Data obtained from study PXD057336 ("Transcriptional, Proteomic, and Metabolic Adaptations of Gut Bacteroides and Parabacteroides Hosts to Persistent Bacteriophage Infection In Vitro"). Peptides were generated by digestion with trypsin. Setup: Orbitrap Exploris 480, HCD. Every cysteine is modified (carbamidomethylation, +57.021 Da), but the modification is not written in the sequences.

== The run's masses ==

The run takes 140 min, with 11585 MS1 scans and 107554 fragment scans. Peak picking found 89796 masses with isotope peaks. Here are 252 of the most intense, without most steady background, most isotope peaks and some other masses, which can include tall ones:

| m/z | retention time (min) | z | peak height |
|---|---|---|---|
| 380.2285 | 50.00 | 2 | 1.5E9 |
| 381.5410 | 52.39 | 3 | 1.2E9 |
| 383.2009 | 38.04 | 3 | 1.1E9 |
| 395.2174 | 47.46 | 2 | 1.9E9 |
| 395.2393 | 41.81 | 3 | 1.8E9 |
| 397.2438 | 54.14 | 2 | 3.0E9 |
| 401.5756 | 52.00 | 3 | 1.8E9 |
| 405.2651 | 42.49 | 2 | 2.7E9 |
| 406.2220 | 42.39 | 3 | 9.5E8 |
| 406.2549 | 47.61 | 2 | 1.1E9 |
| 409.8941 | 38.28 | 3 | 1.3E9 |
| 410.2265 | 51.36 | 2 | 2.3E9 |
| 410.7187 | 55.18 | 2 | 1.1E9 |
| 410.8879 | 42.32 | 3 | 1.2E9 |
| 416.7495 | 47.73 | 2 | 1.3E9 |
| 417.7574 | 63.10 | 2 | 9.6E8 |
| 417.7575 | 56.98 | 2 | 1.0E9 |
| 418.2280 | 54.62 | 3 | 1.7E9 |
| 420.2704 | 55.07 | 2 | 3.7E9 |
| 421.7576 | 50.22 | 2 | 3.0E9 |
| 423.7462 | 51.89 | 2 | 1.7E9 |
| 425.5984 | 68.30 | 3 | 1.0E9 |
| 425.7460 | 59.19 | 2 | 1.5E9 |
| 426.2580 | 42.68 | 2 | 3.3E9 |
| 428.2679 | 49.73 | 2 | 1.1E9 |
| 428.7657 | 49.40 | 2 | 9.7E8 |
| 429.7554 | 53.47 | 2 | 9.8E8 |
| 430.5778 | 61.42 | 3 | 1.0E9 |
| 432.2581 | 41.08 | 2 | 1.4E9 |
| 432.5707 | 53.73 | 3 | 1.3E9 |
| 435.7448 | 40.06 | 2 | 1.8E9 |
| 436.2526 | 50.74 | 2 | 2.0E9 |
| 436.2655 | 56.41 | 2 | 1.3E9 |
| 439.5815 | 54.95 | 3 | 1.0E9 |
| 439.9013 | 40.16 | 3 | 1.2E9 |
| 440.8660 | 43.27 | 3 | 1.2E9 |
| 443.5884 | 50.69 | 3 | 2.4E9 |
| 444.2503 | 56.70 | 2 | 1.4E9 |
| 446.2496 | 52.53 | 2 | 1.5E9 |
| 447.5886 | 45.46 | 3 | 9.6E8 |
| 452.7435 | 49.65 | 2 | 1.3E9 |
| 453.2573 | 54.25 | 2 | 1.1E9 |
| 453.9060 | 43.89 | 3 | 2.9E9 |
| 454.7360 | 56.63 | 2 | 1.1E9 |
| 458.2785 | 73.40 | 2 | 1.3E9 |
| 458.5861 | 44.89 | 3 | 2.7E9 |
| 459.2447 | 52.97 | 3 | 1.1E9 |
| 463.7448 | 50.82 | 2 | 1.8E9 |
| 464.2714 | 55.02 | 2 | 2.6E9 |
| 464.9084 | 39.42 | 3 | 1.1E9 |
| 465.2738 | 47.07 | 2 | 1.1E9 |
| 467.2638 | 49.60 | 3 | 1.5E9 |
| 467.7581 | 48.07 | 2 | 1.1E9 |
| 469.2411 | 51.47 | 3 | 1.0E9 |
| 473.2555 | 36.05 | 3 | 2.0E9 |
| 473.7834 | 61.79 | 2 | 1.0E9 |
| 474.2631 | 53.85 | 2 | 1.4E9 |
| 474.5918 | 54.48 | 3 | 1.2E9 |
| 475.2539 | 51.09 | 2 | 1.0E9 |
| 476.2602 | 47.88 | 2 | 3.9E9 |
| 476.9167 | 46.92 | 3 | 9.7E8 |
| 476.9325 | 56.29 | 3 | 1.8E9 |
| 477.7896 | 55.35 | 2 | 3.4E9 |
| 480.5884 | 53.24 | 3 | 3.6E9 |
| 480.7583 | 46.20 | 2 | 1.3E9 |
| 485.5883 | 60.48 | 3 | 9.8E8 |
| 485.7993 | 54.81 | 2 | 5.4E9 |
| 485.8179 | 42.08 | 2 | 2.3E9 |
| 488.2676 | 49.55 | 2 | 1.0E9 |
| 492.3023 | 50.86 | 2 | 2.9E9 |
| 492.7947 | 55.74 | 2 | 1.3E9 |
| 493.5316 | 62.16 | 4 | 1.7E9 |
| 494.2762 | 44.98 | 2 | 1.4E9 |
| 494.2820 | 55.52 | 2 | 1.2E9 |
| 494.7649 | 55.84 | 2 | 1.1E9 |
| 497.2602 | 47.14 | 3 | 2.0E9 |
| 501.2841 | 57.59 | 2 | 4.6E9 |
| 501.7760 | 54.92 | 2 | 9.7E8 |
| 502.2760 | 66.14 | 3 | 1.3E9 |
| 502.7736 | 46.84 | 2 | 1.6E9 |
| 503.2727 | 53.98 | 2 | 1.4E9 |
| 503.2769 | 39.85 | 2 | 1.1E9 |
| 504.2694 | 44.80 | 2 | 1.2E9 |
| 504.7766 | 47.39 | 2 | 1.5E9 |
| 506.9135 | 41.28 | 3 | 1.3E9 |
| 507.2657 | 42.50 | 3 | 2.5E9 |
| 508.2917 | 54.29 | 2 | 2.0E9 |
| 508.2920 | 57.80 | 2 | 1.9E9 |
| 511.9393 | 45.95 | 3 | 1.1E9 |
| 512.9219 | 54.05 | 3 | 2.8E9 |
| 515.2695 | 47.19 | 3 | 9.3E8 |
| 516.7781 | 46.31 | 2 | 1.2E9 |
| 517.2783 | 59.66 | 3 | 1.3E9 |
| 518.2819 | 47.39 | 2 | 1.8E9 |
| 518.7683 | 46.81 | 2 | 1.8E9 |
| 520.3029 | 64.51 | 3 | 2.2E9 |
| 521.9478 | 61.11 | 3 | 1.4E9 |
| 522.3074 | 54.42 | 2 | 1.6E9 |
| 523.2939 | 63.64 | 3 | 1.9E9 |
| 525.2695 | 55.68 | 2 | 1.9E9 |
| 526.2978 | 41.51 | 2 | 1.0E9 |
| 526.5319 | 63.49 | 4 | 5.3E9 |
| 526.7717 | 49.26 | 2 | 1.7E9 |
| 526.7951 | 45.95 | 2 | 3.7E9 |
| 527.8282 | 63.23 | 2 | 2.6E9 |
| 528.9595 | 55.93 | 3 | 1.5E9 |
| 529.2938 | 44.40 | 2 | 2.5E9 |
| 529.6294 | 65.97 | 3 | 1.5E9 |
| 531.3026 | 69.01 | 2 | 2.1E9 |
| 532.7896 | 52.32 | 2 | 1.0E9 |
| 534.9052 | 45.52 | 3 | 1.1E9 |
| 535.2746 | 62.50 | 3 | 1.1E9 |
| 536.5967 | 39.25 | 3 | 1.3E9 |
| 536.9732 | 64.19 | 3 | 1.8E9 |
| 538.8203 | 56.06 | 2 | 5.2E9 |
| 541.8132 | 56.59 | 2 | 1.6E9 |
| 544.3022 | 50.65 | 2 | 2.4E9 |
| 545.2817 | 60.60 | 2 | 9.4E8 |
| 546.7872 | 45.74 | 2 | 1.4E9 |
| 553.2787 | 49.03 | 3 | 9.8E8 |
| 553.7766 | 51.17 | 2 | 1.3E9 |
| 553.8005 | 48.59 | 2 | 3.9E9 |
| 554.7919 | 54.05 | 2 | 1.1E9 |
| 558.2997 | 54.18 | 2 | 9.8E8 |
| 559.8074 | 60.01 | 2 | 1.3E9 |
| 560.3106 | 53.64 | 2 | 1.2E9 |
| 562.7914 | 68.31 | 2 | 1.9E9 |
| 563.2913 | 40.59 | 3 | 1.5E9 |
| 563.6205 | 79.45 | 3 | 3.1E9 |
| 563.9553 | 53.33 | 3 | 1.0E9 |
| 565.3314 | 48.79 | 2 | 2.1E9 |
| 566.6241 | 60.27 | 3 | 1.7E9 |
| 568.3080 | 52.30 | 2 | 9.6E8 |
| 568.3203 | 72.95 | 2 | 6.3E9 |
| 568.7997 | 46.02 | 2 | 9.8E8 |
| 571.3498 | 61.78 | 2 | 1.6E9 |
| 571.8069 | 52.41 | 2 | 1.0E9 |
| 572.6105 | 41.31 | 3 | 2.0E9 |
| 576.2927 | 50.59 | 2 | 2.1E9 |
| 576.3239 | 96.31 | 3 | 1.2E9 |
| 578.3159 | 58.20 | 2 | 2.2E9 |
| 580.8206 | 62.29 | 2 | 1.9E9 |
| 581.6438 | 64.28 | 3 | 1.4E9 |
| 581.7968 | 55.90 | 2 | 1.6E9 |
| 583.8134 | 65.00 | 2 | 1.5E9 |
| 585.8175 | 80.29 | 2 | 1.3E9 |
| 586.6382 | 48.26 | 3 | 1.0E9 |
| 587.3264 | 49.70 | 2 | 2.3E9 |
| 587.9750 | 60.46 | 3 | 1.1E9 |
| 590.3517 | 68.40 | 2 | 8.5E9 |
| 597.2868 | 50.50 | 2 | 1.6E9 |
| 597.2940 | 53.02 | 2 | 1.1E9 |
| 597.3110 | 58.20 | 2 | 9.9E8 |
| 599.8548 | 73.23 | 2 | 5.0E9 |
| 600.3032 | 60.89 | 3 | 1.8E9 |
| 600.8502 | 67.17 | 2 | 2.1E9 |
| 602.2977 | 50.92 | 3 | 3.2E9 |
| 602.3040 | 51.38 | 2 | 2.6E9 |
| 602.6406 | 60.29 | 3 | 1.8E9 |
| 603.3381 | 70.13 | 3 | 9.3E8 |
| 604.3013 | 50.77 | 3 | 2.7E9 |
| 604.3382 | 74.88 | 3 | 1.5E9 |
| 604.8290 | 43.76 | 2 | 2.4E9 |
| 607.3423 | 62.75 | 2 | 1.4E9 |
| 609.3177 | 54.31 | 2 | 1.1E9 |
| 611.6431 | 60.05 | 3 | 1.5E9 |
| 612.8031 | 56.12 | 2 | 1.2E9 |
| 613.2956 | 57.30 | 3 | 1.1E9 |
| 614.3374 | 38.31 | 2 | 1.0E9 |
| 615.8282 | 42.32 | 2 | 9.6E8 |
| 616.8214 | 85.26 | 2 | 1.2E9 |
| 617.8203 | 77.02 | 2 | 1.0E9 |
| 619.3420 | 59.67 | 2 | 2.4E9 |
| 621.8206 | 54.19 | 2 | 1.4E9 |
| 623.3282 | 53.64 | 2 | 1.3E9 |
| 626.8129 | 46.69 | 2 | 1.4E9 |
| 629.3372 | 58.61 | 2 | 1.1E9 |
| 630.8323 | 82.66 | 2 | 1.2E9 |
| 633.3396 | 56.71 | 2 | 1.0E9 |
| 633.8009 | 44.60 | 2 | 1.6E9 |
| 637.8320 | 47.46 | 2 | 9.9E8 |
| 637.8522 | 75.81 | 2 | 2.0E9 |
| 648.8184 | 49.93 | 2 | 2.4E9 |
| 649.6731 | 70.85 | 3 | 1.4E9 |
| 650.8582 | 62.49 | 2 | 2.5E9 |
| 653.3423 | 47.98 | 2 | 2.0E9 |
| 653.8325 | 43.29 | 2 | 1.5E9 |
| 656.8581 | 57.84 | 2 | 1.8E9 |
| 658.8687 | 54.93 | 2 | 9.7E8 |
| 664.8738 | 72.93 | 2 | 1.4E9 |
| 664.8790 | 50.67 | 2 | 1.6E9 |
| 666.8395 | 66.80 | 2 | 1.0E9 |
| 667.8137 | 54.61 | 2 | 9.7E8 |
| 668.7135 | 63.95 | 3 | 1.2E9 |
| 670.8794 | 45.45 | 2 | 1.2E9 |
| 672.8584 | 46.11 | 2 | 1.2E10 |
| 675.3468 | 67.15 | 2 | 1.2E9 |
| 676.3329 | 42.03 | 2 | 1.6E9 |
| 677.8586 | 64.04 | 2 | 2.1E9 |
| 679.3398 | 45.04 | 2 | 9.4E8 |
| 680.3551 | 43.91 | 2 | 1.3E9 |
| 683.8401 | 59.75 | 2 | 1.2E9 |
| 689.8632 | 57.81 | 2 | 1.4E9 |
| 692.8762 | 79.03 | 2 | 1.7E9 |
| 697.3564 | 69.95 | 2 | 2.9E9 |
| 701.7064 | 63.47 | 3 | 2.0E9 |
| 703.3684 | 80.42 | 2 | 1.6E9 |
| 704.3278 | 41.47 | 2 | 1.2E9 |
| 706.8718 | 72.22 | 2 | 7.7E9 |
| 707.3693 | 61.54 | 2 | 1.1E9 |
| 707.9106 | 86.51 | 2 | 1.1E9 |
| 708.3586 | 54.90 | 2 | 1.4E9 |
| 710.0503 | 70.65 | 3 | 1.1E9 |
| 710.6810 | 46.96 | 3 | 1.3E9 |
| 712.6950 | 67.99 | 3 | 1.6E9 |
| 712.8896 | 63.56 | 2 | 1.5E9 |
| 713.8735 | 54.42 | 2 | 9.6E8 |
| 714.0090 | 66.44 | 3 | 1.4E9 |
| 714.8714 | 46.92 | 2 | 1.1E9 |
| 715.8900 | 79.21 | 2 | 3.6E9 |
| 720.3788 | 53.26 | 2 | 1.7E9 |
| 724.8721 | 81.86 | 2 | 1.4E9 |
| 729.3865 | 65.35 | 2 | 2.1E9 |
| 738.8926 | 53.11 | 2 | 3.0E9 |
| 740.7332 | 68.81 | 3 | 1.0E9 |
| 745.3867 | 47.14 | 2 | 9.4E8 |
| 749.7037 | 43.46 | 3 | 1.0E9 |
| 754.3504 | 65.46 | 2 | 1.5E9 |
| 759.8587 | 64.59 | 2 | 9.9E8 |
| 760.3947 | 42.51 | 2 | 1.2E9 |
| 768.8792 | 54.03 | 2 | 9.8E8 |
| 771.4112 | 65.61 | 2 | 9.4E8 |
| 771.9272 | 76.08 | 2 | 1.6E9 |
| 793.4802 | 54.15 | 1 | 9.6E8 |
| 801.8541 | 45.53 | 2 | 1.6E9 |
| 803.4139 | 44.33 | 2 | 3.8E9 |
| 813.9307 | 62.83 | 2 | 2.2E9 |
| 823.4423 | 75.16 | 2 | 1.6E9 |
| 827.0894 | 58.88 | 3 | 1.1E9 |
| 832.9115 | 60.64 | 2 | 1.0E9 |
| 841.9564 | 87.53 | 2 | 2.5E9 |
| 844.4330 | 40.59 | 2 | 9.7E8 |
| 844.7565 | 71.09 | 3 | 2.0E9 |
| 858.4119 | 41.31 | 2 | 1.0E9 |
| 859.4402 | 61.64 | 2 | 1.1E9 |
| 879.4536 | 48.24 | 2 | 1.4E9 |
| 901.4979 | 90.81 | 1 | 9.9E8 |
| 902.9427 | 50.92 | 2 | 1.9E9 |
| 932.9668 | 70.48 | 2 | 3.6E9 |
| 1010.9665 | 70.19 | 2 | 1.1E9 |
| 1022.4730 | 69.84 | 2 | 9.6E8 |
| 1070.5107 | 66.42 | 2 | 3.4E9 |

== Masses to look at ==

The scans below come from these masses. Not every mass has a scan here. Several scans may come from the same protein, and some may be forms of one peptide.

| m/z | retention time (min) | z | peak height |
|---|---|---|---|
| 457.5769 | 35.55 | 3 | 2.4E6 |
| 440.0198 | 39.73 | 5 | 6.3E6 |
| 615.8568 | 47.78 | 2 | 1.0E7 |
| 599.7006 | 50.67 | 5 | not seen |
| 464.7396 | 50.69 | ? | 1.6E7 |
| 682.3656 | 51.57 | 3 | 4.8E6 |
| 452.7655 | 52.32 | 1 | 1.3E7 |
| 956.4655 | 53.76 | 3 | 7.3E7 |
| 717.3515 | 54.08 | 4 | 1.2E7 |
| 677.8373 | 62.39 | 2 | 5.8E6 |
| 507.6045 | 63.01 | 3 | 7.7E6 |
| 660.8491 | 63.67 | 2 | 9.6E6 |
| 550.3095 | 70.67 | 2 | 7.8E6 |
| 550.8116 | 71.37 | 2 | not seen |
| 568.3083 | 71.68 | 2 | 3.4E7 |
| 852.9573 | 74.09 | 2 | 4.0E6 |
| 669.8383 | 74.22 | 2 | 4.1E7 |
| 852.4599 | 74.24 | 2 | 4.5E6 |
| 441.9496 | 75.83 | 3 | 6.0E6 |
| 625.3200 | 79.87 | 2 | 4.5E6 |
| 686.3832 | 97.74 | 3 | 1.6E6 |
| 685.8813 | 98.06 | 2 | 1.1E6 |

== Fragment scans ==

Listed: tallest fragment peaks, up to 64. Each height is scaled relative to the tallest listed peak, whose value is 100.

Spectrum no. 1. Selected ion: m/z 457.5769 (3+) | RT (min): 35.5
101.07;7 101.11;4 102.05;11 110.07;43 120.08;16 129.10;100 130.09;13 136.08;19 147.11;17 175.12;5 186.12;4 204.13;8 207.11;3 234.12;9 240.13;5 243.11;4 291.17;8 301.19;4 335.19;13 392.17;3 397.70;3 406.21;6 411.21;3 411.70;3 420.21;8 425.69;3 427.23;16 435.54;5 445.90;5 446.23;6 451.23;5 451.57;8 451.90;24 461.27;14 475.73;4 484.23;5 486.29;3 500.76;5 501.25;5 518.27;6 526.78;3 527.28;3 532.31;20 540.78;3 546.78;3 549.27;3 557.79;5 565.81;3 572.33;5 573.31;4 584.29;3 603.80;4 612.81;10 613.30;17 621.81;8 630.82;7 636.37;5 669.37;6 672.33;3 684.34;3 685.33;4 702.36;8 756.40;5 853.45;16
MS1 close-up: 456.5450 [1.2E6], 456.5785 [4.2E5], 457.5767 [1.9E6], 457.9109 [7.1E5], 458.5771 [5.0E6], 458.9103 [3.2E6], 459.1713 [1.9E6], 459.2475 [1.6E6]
Matched peaks: y1 147.11, y2 204.13, y3 291.17, y5 461.27, y6 532.31, y7 669.37, y7++ 335.19, y8 756.40, y9 853.45, y9++ 427.23, y10++ 500.76, y11++ 557.79, y12++ 621.81, b4 518.27, b6 702.36, b7++ 420.21, b9++ 484.23, b10++ 540.78, b11++ 584.29, b12++ 612.81, y1-H2O 129.10, y1-NH3 130.09, y2-H2O 186.12, y11-NH3++ 549.27, y12-NH3++ 613.30, b2-NH3 240.13, b2-H2O++ 120.08, b6-H2O 684.34, b6-NH3 685.33, b7-H2O++ 411.21, b7-NH3++ 411.70, b9-NH3++ 475.73, b12-H2O++ 603.80, a1 101.11, prec-H2O+++ 451.57, prec-NH3+++ 451.90, internal QN 243.11, imm(Q) 101.07, imm(H) 110.07
Hits:
1) KQNFPSHAGLSGK (99%)
From: LiaF transmembrane domain-containing protein (HMPREF2531_01839, A0A139LJF7, Bacteroides intestinalis)

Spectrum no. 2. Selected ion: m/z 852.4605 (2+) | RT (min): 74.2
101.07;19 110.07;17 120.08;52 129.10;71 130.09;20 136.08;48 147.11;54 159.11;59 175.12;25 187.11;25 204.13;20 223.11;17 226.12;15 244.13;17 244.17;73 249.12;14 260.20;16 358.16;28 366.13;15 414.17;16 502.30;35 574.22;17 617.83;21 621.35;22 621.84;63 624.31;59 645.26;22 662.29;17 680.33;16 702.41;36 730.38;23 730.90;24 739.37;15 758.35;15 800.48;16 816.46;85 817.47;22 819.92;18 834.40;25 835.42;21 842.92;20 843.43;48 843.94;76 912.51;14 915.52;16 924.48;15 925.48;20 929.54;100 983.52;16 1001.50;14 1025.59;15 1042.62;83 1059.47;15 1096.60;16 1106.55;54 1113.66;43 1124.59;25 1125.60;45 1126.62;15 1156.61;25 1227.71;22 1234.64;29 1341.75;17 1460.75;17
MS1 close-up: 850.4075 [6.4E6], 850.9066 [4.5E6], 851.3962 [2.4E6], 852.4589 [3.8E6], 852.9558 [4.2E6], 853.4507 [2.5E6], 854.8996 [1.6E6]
Matched peaks: y1 147.11, y2 260.20, y4 502.30, y6 702.41, y7 816.46, y8 929.54, y9 1042.62, y10 1113.66, y11 1227.71, y12 1341.75, b2 249.12, b6 662.29, y1-H2O 129.10, y1-NH3 130.09, y8-NH3 912.51, y9-NH3 1025.59, b5-NH3 574.22, b6-NH3 645.26, b7-NH3 758.35, prec-NH3++ 843.94, internal NNNA 414.17, imm(Q) 101.07, imm(F) 120.08
Hits:
1) FTNNNALLNTVNQIK (99%)
From: SusC/RagA family TonB-linked outer membrane protein (DWX27_19095, A0AAQ0LKD2, Bacteroides intestinalis)

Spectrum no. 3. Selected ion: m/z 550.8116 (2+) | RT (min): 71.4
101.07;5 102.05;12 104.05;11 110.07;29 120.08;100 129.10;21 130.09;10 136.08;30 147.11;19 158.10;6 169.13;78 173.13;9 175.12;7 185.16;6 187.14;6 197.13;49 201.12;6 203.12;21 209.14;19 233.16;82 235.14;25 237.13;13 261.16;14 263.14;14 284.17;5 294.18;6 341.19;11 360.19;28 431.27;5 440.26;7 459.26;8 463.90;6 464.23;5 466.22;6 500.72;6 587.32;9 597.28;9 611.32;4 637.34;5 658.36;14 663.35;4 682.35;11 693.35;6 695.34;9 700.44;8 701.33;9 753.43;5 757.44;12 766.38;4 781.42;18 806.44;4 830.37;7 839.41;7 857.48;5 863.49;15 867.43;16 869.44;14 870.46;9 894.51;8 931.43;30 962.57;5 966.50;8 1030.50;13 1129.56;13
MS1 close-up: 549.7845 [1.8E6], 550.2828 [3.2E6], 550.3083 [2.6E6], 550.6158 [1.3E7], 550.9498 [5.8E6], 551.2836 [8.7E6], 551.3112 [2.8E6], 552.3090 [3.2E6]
Matched peaks: y1 147.11, y2 294.18, y7 863.49, b2 237.13, b6 693.35, b7 806.44, y1-H2O 129.10, y1-NH3 130.09, a2 209.14, imm(E) 102.05, imm(H) 110.07, imm(F) 120.08
Hits:
1) HVVLDELFK isolated at M+1 (80%)
2) other (20%)
From: LiaF transmembrane domain-containing protein (HMPREF2531_01839, A0A139LJF7, Bacteroides intestinalis), if the peptide is right

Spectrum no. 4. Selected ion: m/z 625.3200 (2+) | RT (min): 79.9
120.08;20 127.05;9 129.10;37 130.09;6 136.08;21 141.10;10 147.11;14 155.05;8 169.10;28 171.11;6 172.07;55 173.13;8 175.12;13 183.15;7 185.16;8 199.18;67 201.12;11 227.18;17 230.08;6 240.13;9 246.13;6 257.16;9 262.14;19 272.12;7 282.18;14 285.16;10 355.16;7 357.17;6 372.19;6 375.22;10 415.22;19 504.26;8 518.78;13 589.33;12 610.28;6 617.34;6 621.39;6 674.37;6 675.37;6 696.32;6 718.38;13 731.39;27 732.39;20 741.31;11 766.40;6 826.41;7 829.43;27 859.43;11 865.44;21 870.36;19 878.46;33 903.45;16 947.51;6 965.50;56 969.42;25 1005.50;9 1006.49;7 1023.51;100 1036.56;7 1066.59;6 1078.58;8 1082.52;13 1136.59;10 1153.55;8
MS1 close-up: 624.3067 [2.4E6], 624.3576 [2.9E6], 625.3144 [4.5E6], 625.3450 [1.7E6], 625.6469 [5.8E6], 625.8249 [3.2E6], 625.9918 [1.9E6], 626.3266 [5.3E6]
Matched peaks: y2 262.14, y3 375.22, y6 674.37, y7 731.39, y8 878.46, y9 965.50, y10 1078.58, b2 172.07, b3 285.16, b4 372.19, b2-NH3 155.05, a3 257.16, internal GGLE 357.17, imm(F) 120.08
Hits:
1) GNISFGGLEIKD (90%)
From: LiaF transmembrane domain-containing protein (HMPREF2531_01839, A0A139LJF7, Bacteroides intestinalis)
Looks chimeric with: IIGTFEEITAR [z=2] - y1 175.12, b2 227.18, y5 589.33, y6 718.38, y7 865.44, y9 1023.51, y10 1136.59

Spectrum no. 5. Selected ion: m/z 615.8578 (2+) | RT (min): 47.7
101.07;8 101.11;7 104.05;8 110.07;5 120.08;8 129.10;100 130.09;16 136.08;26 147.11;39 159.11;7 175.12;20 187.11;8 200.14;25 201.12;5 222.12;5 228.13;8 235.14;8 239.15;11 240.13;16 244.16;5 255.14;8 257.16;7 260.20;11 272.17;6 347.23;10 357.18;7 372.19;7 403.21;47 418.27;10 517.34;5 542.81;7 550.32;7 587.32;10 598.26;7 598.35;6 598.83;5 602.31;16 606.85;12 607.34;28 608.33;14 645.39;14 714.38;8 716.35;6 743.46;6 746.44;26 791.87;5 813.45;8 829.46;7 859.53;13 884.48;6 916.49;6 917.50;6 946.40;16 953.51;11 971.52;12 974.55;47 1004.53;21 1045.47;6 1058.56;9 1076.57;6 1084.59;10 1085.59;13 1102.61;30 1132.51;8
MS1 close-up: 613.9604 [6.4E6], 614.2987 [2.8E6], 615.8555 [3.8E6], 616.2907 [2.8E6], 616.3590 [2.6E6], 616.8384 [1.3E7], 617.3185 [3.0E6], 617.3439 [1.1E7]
Matched peaks: y1 147.11, y2 260.20, y3 347.23, y4 418.27, y5 517.34, y7 645.39, y8 746.44, y9 859.53, y10 974.55, y11 1102.61, b2 257.16, b3 372.19, b7 714.38, b8 813.45, b9 884.48, b10 971.52, b11 1084.59, b11++ 542.81, y1-H2O 129.10, y1-NH3 130.09, y11-NH3 1085.59, b2-H2O 239.15, b2-NH3 240.13, b10-H2O 953.51, a1 101.11, prec-H2O++ 606.85, prec-NH3++ 607.34, internal SI 201.12, internal GAV 228.13, internal QDL 357.18, imm(Q) 101.07
Hits:
1) KQDLTGAVASIK (99%)
From: SusC/RagA family TonB-linked outer membrane protein (DWX27_19095, A0AAQ0LKD2, Bacteroides intestinalis)
Looks chimeric with: VSVDDNPGLCR [z=2] - y1 175.12, b2 187.11, y5 602.31, y6 716.35, y8 946.40, y9 1045.47, y10 1132.51

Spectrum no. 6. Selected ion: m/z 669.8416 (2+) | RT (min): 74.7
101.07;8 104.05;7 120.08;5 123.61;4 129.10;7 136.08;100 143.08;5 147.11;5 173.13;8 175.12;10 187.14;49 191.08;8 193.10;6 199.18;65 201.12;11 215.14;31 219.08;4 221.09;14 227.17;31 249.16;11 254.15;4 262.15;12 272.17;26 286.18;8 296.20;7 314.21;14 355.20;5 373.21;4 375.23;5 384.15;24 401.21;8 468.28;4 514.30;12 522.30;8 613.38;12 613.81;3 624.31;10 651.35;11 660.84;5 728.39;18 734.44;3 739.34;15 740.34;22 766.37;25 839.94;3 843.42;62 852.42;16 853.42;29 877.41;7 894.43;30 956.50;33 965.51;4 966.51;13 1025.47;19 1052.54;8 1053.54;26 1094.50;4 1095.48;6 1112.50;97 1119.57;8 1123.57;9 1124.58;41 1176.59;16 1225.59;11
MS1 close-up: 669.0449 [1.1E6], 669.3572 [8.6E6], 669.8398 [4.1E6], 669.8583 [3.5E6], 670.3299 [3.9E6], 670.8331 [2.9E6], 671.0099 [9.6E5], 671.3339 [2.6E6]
Matched peaks: y1 175.12, y2 262.15, y3 375.23, y4 522.30, y5 651.35, y6 766.37, y7 894.43, y8 1025.47, y9 1112.50, y10 1225.59, b2 227.17, b3 314.21, y7-NH3 877.41, y9-H2O 1094.50, y9-NH3 1095.48, b3-H2O 296.20, a2 199.18, prec-H2O++ 660.84, imm(Q) 101.07, imm(M) 104.05, imm(F) 120.08
Hits:
1) ILSMQDEFISR (99%)
From: Uncharacterized protein (DW712_01725, A0A3E4KU06, Bacteroides intestinalis)
Looks chimeric with: YGYIDDVIEPR [z=2] - b2 221.09, y2 272.17, b3 384.15, y3 401.21, y4 514.30, y6 728.39, y7 843.42, y8 956.50, y9 1119.57, y10 1176.59

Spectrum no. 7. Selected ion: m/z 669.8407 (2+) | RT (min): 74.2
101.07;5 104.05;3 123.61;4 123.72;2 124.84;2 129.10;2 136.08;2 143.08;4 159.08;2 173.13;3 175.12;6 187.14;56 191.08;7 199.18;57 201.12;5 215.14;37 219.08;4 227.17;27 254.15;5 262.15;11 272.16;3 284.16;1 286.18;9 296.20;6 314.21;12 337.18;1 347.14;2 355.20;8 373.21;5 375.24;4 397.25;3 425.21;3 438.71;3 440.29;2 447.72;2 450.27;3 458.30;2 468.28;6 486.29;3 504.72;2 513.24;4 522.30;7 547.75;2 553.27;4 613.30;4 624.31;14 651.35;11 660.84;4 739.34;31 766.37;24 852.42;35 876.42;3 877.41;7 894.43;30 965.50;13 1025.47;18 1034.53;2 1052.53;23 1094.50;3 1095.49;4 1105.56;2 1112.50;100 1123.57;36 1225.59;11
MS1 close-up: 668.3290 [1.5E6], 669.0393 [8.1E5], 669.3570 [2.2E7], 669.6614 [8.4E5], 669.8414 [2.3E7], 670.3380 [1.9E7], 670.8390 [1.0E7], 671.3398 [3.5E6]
Same precursor as scan 6 and at about the same time. The peaks in common include that scan's y3, y4, y5, y6, y7, y8, y9 and y10.
Matched peaks: y1 175.12, y2 262.15, y3 375.24, y4 522.30, y5 651.35, y6 766.37, y7 894.43, y7++ 447.72, y8 1025.47, y8++ 513.24, y9 1112.50, y10 1225.59, y10++ 613.30, b2 227.17, b3 314.21, y7-H2O 876.42, y7-NH3 877.41, y7-H2O++ 438.71, y8-NH3++ 504.72, y9-H2O 1094.50, y9-H2O++ 547.75, b3-H2O 296.20, a2 199.18, prec-H2O++ 660.84, internal LS-CO 173.13, internal SM-CO 191.08, internal LS 201.12, internal SM 219.08, internal SMQ 347.14, imm(Q) 101.07, imm(M) 104.05, y9-H2O iso1 1095.49
Hits:
1) ILSMQDEFISR (99%)
From: Uncharacterized protein (DW712_01725, A0A3E4KU06, Bacteroides intestinalis)
Looks chimeric with: TLASLIDAQYSR [z=2] - b2 215.14, b3 286.18, b4 373.21, y3 425.21, b5 486.29, y4 553.27, y5 624.31, y6 739.34, y7 852.42, y8 965.50, y9 1052.53, y10 1123.57

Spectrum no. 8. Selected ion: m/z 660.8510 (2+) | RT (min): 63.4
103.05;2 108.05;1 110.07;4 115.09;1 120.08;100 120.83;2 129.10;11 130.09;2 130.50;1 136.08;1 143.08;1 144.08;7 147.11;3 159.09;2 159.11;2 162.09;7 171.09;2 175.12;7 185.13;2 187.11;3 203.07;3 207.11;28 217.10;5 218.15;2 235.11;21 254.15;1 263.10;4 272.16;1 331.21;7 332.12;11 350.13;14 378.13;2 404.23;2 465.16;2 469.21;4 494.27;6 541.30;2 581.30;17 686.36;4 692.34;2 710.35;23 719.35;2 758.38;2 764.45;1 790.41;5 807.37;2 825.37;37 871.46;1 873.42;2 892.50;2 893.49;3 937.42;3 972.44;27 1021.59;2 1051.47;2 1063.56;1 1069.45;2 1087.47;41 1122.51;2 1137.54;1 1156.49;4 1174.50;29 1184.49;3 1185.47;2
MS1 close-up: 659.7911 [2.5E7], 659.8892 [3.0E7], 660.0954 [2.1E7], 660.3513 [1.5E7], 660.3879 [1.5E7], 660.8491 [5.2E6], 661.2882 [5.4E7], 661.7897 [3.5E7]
Matched peaks: -
Hits: unidentified
Part of the spectrum fits: FSDFDESYGVR [z=2] - y1 175.12, b2 235.11, y3 331.21, b3 350.13, y4 494.27, y5 581.30, y6 710.35, y7 825.37, y8 972.44, y9 1087.47, y10 1174.50

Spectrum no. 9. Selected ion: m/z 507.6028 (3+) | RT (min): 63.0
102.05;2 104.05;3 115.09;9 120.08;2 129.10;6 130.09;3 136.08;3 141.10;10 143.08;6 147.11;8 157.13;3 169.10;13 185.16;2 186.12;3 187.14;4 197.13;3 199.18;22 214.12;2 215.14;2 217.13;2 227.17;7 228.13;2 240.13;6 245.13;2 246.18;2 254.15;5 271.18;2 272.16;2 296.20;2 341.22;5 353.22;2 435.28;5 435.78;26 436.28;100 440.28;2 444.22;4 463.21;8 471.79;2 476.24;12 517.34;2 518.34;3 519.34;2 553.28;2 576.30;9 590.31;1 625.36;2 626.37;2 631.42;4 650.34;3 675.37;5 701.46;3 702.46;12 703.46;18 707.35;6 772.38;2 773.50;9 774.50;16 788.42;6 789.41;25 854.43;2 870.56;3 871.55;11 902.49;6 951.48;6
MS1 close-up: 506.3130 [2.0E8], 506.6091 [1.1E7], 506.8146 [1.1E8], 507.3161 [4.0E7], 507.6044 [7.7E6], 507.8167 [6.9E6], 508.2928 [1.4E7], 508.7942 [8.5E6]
Matched peaks: y5 553.28, y6 650.34, y7 707.35, y8 854.43, y9 951.48, y9++ 476.24, b3 272.16, b3-H2O 254.15, imm(F) 120.08
Hits:
1) GTLAGGLPFGPPHSGR (90%)
From: TonB-dependent Receptor Plug Domain protein (BILFYP9_03597, A0A6N2WM74, Bacteroides intestinalis)
Looks chimeric with: IINVLGSDGK [z=2] - y1 147.11, b2 227.17, b3 341.22, b4 440.28, y5 463.21, y6 576.30, y7 675.37, y8 789.41, y9 902.49

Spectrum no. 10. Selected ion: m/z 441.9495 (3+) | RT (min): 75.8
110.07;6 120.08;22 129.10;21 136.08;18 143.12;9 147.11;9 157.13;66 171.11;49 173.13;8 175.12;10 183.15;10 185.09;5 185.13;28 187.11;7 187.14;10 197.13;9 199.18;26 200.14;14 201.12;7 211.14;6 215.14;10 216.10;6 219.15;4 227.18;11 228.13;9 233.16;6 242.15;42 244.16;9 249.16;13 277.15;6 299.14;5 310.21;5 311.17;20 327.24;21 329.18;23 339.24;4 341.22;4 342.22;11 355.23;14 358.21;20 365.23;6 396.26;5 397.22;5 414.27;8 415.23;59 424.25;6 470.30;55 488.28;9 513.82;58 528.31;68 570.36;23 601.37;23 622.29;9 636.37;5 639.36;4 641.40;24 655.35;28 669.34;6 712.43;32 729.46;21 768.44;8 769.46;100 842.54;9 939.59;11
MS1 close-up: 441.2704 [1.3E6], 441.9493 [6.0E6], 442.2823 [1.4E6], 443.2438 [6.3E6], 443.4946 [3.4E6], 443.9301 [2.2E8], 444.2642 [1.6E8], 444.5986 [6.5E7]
Matched peaks: y1 175.12, y4 488.28, y5 601.37, y6 729.46, y6++ 365.23, y7 842.54, y8 939.59, y8++ 470.30, y9++ 513.82, y10++ 570.36, b2 185.13, y6-NH3 712.43, a2 157.13, internal PLK 339.24
Hits:
1) ALISPLKLEALR (99%)
From: SusC/RagA family TonB-linked outer membrane protein (DWX27_19095, A0AAQ0LKD2, Bacteroides intestinalis)

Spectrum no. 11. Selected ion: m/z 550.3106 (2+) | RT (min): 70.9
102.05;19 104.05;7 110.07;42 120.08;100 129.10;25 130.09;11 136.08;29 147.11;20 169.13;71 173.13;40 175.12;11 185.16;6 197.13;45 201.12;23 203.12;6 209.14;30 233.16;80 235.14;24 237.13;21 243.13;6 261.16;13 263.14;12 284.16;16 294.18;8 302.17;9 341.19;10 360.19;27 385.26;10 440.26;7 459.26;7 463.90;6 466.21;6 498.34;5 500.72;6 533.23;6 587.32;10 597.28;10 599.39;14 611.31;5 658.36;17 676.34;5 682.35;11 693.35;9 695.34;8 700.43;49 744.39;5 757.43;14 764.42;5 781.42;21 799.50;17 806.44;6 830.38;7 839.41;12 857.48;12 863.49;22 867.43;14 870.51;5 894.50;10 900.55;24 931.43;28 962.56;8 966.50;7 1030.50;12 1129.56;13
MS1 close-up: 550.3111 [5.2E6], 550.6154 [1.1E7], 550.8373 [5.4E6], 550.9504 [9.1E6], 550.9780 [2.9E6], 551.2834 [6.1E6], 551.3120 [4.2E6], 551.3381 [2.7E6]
Matched peaks: y1 147.11, y2 294.18, y6 764.42, y7 863.49, y8 962.56, b2 237.13, b6 693.35, b7 806.44, y1-H2O 129.10, y1-NH3 130.09, a2 209.14, imm(E) 102.05, imm(H) 110.07, imm(F) 120.08
Hits:
1) HVVLDELFK (99%)
From: LiaF transmembrane domain-containing protein (HMPREF2531_01839, A0A139LJF7, Bacteroides intestinalis)
Looks chimeric with: SLTVTTIPLR [z=2] - y1 175.12, b2 201.12, b3 302.17, y3 385.26, y5 599.39, y6 700.43, y7 799.50, y8 900.55

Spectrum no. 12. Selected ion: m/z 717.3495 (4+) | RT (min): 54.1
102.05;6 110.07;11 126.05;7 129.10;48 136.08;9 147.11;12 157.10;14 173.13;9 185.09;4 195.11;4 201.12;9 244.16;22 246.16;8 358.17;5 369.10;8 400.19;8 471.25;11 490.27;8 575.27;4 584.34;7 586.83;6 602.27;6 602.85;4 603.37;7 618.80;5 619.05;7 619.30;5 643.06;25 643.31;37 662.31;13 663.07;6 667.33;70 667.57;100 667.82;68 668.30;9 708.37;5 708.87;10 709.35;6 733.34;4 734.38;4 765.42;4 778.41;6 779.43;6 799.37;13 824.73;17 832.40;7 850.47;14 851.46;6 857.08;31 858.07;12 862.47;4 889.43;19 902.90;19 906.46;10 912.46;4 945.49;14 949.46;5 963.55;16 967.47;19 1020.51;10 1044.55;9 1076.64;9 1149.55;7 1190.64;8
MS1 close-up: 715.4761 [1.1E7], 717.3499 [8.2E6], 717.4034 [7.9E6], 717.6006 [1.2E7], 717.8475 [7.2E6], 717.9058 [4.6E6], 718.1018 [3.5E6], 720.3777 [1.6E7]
Matched peaks: y2 246.16, y5 575.27, y6 662.31, y7 799.37, y7++ 400.19, y8 912.46, y16++ 902.90, y16+++ 602.27, y22+++ 824.73, y23+++ 857.08, y23++++ 643.06, y24+++ 889.43, y24++++ 667.33, b2 201.12, y3-NH3 358.17, a2 173.13, imm(E) 102.05, imm(H) 110.07, imm(Y) 136.08, y23++++ iso1 643.31, y24++++ iso1 667.57, y24++++ iso2 667.82
Hits:
1) ISPPPSVQQKPETDSEYAIHSAEEAR (90%)
From: Ferrichrome ABC transporter substrate-binding protein (DWX27_14470, A0A412P702, Bacteroides intestinalis)
Looks chimeric with: GVEENGANQFEIK [z=2] - y1 147.11, b2 157.10, y6 778.41, y8 906.46, y9 1020.51, y10 1149.55

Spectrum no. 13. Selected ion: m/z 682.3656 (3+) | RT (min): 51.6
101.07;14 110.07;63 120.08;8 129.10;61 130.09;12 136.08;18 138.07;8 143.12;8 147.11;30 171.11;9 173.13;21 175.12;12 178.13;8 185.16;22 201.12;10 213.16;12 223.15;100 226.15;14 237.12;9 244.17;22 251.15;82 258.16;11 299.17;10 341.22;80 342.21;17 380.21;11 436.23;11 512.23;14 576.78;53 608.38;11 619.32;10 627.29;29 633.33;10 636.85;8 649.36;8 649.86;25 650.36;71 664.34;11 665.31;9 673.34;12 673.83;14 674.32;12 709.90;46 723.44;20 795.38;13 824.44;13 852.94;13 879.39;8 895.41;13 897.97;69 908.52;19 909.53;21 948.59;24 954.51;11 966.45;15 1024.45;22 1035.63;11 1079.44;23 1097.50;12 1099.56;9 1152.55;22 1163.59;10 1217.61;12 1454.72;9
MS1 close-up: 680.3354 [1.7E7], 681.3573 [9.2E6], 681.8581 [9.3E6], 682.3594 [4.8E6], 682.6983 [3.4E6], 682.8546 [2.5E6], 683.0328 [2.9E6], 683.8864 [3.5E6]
Matched peaks: y1 147.11, y2 244.17, y3 341.22, y3++ 171.11, y7 723.44, y9 948.59, y10 1035.63, y14++ 709.90, y17++ 824.44, y18++ 897.97, b2 251.15, b6 627.29, b8 795.38, b11 1097.50, b17++ 852.94, y1-H2O 129.10, y1-NH3 130.09, y2-H2O 226.15, y6-H2O 608.38, b3-H2O 380.21, a2 223.15, imm(H) 110.07, imm(F) 120.08
Hits:
1) HIFGGDPANTSPKPITAPPK (99%)
From: Ferrichrome ABC transporter substrate-binding protein (DWX27_14470, A0A412P702, Bacteroides intestinalis)

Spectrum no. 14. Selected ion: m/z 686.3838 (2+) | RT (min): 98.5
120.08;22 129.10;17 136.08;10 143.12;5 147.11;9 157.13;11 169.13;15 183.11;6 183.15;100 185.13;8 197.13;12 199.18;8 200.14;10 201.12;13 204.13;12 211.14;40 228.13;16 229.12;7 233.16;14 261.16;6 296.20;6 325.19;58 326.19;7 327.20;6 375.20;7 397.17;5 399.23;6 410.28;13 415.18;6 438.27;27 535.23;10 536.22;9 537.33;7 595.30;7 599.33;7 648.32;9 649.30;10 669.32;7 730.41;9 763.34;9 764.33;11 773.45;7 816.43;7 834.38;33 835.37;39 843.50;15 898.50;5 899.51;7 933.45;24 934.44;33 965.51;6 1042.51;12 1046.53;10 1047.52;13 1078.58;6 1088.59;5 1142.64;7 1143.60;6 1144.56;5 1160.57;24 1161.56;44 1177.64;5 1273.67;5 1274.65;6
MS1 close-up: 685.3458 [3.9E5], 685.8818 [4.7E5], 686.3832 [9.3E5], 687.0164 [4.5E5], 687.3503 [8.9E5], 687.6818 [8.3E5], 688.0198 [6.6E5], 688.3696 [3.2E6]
Matched peaks: y1 147.11, y7 730.41, y8 843.50, y11 1142.64, b2 229.12, b4 415.18, y1-H2O 129.10, b4-H2O 397.17, a2 201.12
Hits:
1) EVDAIIDAIGNLK isolated at M+1 (65%)
2) other (35%)
From: Uncharacterized protein (DW712_01725, A0A3E4KU06, Bacteroides intestinalis), if the peptide is right

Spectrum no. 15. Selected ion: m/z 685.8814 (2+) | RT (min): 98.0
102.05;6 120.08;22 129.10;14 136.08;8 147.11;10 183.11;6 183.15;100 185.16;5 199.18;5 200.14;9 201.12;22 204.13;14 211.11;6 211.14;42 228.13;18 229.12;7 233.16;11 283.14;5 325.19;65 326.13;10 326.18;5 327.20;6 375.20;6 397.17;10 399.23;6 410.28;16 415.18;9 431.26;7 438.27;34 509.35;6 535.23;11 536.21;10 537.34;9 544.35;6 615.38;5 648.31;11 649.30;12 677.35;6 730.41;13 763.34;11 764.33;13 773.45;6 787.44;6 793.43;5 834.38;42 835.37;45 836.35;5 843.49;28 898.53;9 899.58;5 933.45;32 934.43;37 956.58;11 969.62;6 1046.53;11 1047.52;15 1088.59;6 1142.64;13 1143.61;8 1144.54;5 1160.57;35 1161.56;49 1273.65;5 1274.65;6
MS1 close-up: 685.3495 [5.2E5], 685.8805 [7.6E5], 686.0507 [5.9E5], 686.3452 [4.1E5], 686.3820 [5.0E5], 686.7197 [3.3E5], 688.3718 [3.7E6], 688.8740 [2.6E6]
Matched peaks: y1 147.11, y4 431.26, y5 544.35, y6 615.38, y7 730.41, y8 843.49, y9 956.58, y11 1142.64, b2 229.12, b4 415.18, y1-H2O 129.10, b2-H2O 211.11, b3-H2O 326.13, b4-H2O 397.17, a1 102.05, a2 201.12
Hits:
1) EVDAIIDAIGNLK (99%)
From: Uncharacterized protein (DW712_01725, A0A3E4KU06, Bacteroides intestinalis)

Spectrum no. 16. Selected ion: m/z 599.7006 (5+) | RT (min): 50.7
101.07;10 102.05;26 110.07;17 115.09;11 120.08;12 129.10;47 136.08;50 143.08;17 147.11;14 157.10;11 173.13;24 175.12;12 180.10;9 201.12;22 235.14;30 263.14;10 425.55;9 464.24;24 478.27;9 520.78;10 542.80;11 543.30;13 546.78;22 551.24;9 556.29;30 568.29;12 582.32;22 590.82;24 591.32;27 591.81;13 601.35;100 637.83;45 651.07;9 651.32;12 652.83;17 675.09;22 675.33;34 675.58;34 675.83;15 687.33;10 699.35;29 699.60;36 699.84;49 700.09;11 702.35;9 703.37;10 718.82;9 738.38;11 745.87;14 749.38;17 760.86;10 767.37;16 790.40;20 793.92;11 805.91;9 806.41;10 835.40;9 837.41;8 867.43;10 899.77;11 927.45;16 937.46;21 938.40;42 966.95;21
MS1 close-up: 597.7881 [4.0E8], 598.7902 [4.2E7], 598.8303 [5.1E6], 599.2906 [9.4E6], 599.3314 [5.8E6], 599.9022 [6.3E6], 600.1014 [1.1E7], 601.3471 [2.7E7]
Against scan 12, the neutral mass is about 128.10 Da heavier. Recurring here: scan 12's b2. Shifted by that mass, divided by the ion's charge: scan 12's y5 to 703.37 (y6 here), y6 to 790.40 (y7 here), y7 to 927.45 (y8 here), y7++ to 464.24 (y8++ here), y16++ to 966.95 (y17++ here).
Matched peaks: y1 147.11, y6 703.37, y7 790.40, y8 927.45, y8++ 464.24, y9++ 520.78, y10++ 556.29, y11++ 637.83, y11+++ 425.55, y12++ 702.35, y13++ 745.87, y17++ 966.95, y23+++ 867.43, y24+++ 899.77, b2 201.12, y1-H2O 129.10, a2 173.13, prec++++ 749.38, internal PPPSV 478.27, imm(Q) 101.07, imm(E) 102.05, imm(H) 110.07, imm(Y) 136.08
Hits:
1) ISPPPSVQQKPETDSEYAIHSAEEARK (99%)
From: Ferrichrome ABC transporter substrate-binding protein (DWX27_14470, A0A412P702, Bacteroides intestinalis)

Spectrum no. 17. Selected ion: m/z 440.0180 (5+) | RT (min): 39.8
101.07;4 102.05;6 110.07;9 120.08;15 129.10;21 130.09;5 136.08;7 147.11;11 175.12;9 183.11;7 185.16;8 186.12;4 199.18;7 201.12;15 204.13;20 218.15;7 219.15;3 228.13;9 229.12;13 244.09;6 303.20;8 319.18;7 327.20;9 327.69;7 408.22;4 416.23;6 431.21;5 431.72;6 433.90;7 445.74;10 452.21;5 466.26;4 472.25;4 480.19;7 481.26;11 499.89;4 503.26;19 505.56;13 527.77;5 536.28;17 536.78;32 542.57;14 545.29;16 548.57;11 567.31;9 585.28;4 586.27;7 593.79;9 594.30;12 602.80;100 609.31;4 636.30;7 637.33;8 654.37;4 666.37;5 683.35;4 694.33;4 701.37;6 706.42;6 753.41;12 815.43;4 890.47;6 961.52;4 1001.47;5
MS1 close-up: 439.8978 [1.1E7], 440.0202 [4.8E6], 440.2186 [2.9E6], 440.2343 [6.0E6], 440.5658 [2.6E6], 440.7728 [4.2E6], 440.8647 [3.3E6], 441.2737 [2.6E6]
Matched peaks: -
Hits: unknown

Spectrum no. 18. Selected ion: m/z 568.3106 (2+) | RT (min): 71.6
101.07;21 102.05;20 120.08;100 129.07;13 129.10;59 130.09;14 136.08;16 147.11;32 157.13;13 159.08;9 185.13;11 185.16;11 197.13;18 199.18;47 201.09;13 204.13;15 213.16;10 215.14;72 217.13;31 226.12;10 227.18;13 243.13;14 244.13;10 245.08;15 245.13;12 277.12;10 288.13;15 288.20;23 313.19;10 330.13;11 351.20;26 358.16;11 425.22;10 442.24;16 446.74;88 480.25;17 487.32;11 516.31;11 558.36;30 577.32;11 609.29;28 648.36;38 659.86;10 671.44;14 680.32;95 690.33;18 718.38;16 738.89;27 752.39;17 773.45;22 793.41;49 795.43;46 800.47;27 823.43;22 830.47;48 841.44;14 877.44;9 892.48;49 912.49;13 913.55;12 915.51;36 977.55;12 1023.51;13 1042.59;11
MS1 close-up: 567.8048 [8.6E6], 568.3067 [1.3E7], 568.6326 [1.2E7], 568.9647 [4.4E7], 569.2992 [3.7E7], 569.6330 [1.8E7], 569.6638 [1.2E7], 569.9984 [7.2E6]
Matched peaks: y2 288.20, y4 516.31, y7 773.45, y8 830.47, y9 977.55, b2 159.08, b3-H2O 288.13, imm(F) 120.08
Hits:
1) ASFGGTVIDLR (90%)
2) EIPFATDTLK isolated at M+1 (5%)
From: LiaF transmembrane domain-containing protein (HMPREF2531_01839, A0A139LJF7, Bacteroides intestinalis)
Looks chimeric with: EDLLKGNAAIAEEFGK [z=3] - y1 147.11, y2 204.13, b2 245.08, y3 351.20, b3 358.16, y4 480.25, y5 609.29, y6 680.32, y7 793.41

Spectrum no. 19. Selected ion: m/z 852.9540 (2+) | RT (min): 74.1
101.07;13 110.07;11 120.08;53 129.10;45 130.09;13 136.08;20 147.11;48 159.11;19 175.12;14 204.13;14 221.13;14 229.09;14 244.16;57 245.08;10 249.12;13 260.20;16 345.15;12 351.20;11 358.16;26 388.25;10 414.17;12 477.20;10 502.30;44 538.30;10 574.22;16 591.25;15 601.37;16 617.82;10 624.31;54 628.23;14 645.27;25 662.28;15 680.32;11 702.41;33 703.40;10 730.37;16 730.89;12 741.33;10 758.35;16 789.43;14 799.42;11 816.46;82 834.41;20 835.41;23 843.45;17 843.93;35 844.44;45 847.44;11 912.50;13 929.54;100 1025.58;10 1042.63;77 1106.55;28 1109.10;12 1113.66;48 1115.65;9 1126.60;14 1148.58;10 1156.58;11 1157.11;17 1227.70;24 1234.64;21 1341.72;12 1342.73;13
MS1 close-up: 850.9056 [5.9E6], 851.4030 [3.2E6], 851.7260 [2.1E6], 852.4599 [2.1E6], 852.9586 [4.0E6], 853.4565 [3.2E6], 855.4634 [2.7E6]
Matched peaks: y1 147.11, y2 260.20, y3 388.25, y4 502.30, y5 601.37, y6 702.41, y7 816.46, y8 929.54, y9 1042.63, y10 1113.66, y11 1227.70, b2 249.12, b5 591.25, b6 662.28, y1-H2O 129.10, y1-NH3 130.09, y7-NH3 799.42, y8-NH3 912.50, b3-H2O 345.15, b5-NH3 574.22, b6-NH3 645.27, b7-NH3 758.35, a2 221.13, prec-H2O++ 843.45, prec-NH3++ 843.93, internal NN 229.09, internal NNNA 414.17, imm(Q) 101.07, imm(F) 120.08, prec-NH3++ iso1 844.44
Hits:
1) FTNNNALLNTVNQIK isolated at M+1 (99%)
From: SusC/RagA family TonB-linked outer membrane protein (DWX27_19095, A0AAQ0LKD2, Bacteroides intestinalis)

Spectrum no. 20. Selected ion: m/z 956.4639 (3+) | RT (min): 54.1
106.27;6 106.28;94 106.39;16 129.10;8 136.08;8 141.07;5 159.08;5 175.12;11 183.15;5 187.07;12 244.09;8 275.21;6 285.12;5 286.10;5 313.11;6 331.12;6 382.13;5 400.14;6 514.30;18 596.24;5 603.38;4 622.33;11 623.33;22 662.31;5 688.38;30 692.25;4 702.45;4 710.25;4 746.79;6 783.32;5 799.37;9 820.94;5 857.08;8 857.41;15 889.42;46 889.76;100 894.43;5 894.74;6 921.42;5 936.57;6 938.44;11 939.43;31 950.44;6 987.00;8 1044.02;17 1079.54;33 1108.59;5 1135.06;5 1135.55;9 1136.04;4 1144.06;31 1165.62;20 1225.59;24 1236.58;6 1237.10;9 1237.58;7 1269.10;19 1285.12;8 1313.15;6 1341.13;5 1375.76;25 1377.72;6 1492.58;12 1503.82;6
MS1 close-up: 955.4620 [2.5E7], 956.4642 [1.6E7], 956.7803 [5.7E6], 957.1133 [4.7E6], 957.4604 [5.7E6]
Matched peaks: y1 175.12, y6 662.31, y7 799.37, y22++ 1236.58, y23++ 1285.12, y24+++ 889.42, y8-H2O 894.43, y20-H2O++ 1135.55, y20-NH3++ 1136.04, b23-H2O++ 1237.58, imm(Y) 136.08, y24+++ iso1 889.76
Hits:
1) ISPPPSVQQKPETDSEYAIHSAEEAR isolated at M+1 (60%)
2) other (40%)
From: Ferrichrome ABC transporter substrate-binding protein (DWX27_14470, A0A412P702, Bacteroides intestinalis), if the peptide is right

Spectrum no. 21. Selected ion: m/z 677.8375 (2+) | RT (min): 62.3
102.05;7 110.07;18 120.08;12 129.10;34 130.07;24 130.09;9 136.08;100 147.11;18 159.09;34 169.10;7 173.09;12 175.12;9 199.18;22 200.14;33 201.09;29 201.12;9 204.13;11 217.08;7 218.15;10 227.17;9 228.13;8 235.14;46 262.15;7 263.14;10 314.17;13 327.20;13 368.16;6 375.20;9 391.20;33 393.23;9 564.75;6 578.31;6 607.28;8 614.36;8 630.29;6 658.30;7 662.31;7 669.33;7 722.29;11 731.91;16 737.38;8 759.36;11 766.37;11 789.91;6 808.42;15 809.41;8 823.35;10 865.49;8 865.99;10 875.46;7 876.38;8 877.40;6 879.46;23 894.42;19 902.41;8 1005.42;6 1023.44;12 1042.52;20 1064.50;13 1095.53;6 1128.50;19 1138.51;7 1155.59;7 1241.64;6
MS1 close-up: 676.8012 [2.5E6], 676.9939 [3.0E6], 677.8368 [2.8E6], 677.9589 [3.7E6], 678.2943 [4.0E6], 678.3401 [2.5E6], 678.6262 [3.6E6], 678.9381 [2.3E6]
Compared with scan 6, this peptide measures about 15.99 Da heavier. Shared peaks include scan 6's b2, y1, y2 and y6. Moved by the same mass: that scan's y9 to 1128.50.
Matched peaks: y1 175.12, y2 262.15, y6 766.37, y9 1128.50, y9++ 564.75, b2 227.17, y7-NH3 877.40, y9-CH4SO 1064.50, a2 199.18, imm(E) 102.05, imm(F) 120.08
Hits:
1) ILSM(+15.99)QDEFISR (99%)
From: Uncharacterized protein (DW712_01725, A0A3E4KU06, Bacteroides intestinalis)

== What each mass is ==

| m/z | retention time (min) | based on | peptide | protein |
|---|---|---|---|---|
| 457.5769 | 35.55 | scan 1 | KQNFPSHAGLSGK | LiaF transmembrane domain-containing protein (A0A139LJF7) |
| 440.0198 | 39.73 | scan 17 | no label | - |
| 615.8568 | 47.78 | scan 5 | KQDLTGAVASIK | SusC/RagA family TonB-linked outer membrane protein (A0AAQ0LKD2) |
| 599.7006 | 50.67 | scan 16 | ISPPPSVQQKPETDSEYAIHSAEEARK | Ferrichrome ABC transporter substrate-binding protein (A0A412P702) |
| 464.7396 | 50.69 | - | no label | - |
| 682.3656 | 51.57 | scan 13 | HIFGGDPANTSPKPITAPPK | Ferrichrome ABC transporter substrate-binding protein (A0A412P702) |
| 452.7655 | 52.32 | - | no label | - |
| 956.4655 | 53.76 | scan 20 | ISPPPSVQQKPETDSEYAIHSAEEAR isolated at M+1 (uncertain) | Ferrichrome ABC transporter substrate-binding protein (A0A412P702), if the peptide is right |
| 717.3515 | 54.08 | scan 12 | ISPPPSVQQKPETDSEYAIHSAEEAR | Ferrichrome ABC transporter substrate-binding protein (A0A412P702) |
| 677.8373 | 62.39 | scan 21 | ILSM(+15.99)QDEFISR | Uncharacterized protein (A0A3E4KU06) |
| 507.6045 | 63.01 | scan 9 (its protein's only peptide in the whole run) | GTLAGGLPFGPPHSGR | TonB-dependent Receptor Plug Domain protein (A0A6N2WM74) (rests on one peptide) |
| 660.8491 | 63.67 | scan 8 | no label | - |
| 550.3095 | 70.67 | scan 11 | HVVLDELFK | LiaF transmembrane domain-containing protein (A0A139LJF7) |
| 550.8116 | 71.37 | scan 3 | HVVLDELFK isolated at M+1 (uncertain) | LiaF transmembrane domain-containing protein (A0A139LJF7), if the peptide is right |
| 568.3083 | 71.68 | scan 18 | ASFGGTVIDLR | LiaF transmembrane domain-containing protein (A0A139LJF7) |
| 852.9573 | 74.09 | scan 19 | FTNNNALLNTVNQIK isolated at M+1 | SusC/RagA family TonB-linked outer membrane protein (A0AAQ0LKD2) |
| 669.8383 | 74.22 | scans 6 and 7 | ILSMQDEFISR | Uncharacterized protein (A0A3E4KU06) |
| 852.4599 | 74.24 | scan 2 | FTNNNALLNTVNQIK | SusC/RagA family TonB-linked outer membrane protein (A0AAQ0LKD2) |
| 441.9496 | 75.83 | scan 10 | ALISPLKLEALR | SusC/RagA family TonB-linked outer membrane protein (A0AAQ0LKD2) |
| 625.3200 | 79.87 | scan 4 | GNISFGGLEIKD | LiaF transmembrane domain-containing protein (A0A139LJF7) |
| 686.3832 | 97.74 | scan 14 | EVDAIIDAIGNLK isolated at M+1 (uncertain) | Uncharacterized protein (A0A3E4KU06), if the peptide is right |
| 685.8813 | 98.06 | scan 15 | EVDAIIDAIGNLK | Uncharacterized protein (A0A3E4KU06) |

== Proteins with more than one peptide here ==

- Scans 1, 4, 11 and 18: 4 peptides of LiaF transmembrane domain-containing protein (HMPREF2531_01839, A0A139LJF7, Bacteroides intestinalis). These scans cover residues 16-28, 178-186, 192-202 and 263-274 of its 274 residues. Scan 3 may belong here too.
- Scans 2, 5, 10 and 19: 3 peptides of SusC/RagA family TonB-linked outer membrane protein (DWX27_19095, A0AAQ0LKD2, Bacteroides intestinalis). These scans cover residues 199-210, 1005-1019 and 1068-1079 of its 1117 residues.
- Scans 6, 7, 15 and 21: 2 peptides of Uncharacterized protein (DW712_01725, A0A3E4KU06, Bacteroides intestinalis). These scans cover residues 44-54 and 77-89 of its 89 residues. Scan 14 may belong here too.
- Scans 12, 13 and 16: 3 peptides of Ferrichrome ABC transporter substrate-binding protein (DWX27_14470, A0A412P702, Bacteroides intestinalis). These scans cover residues 87-106 and 109-135 of its 147 residues. Scan 20 may belong here too.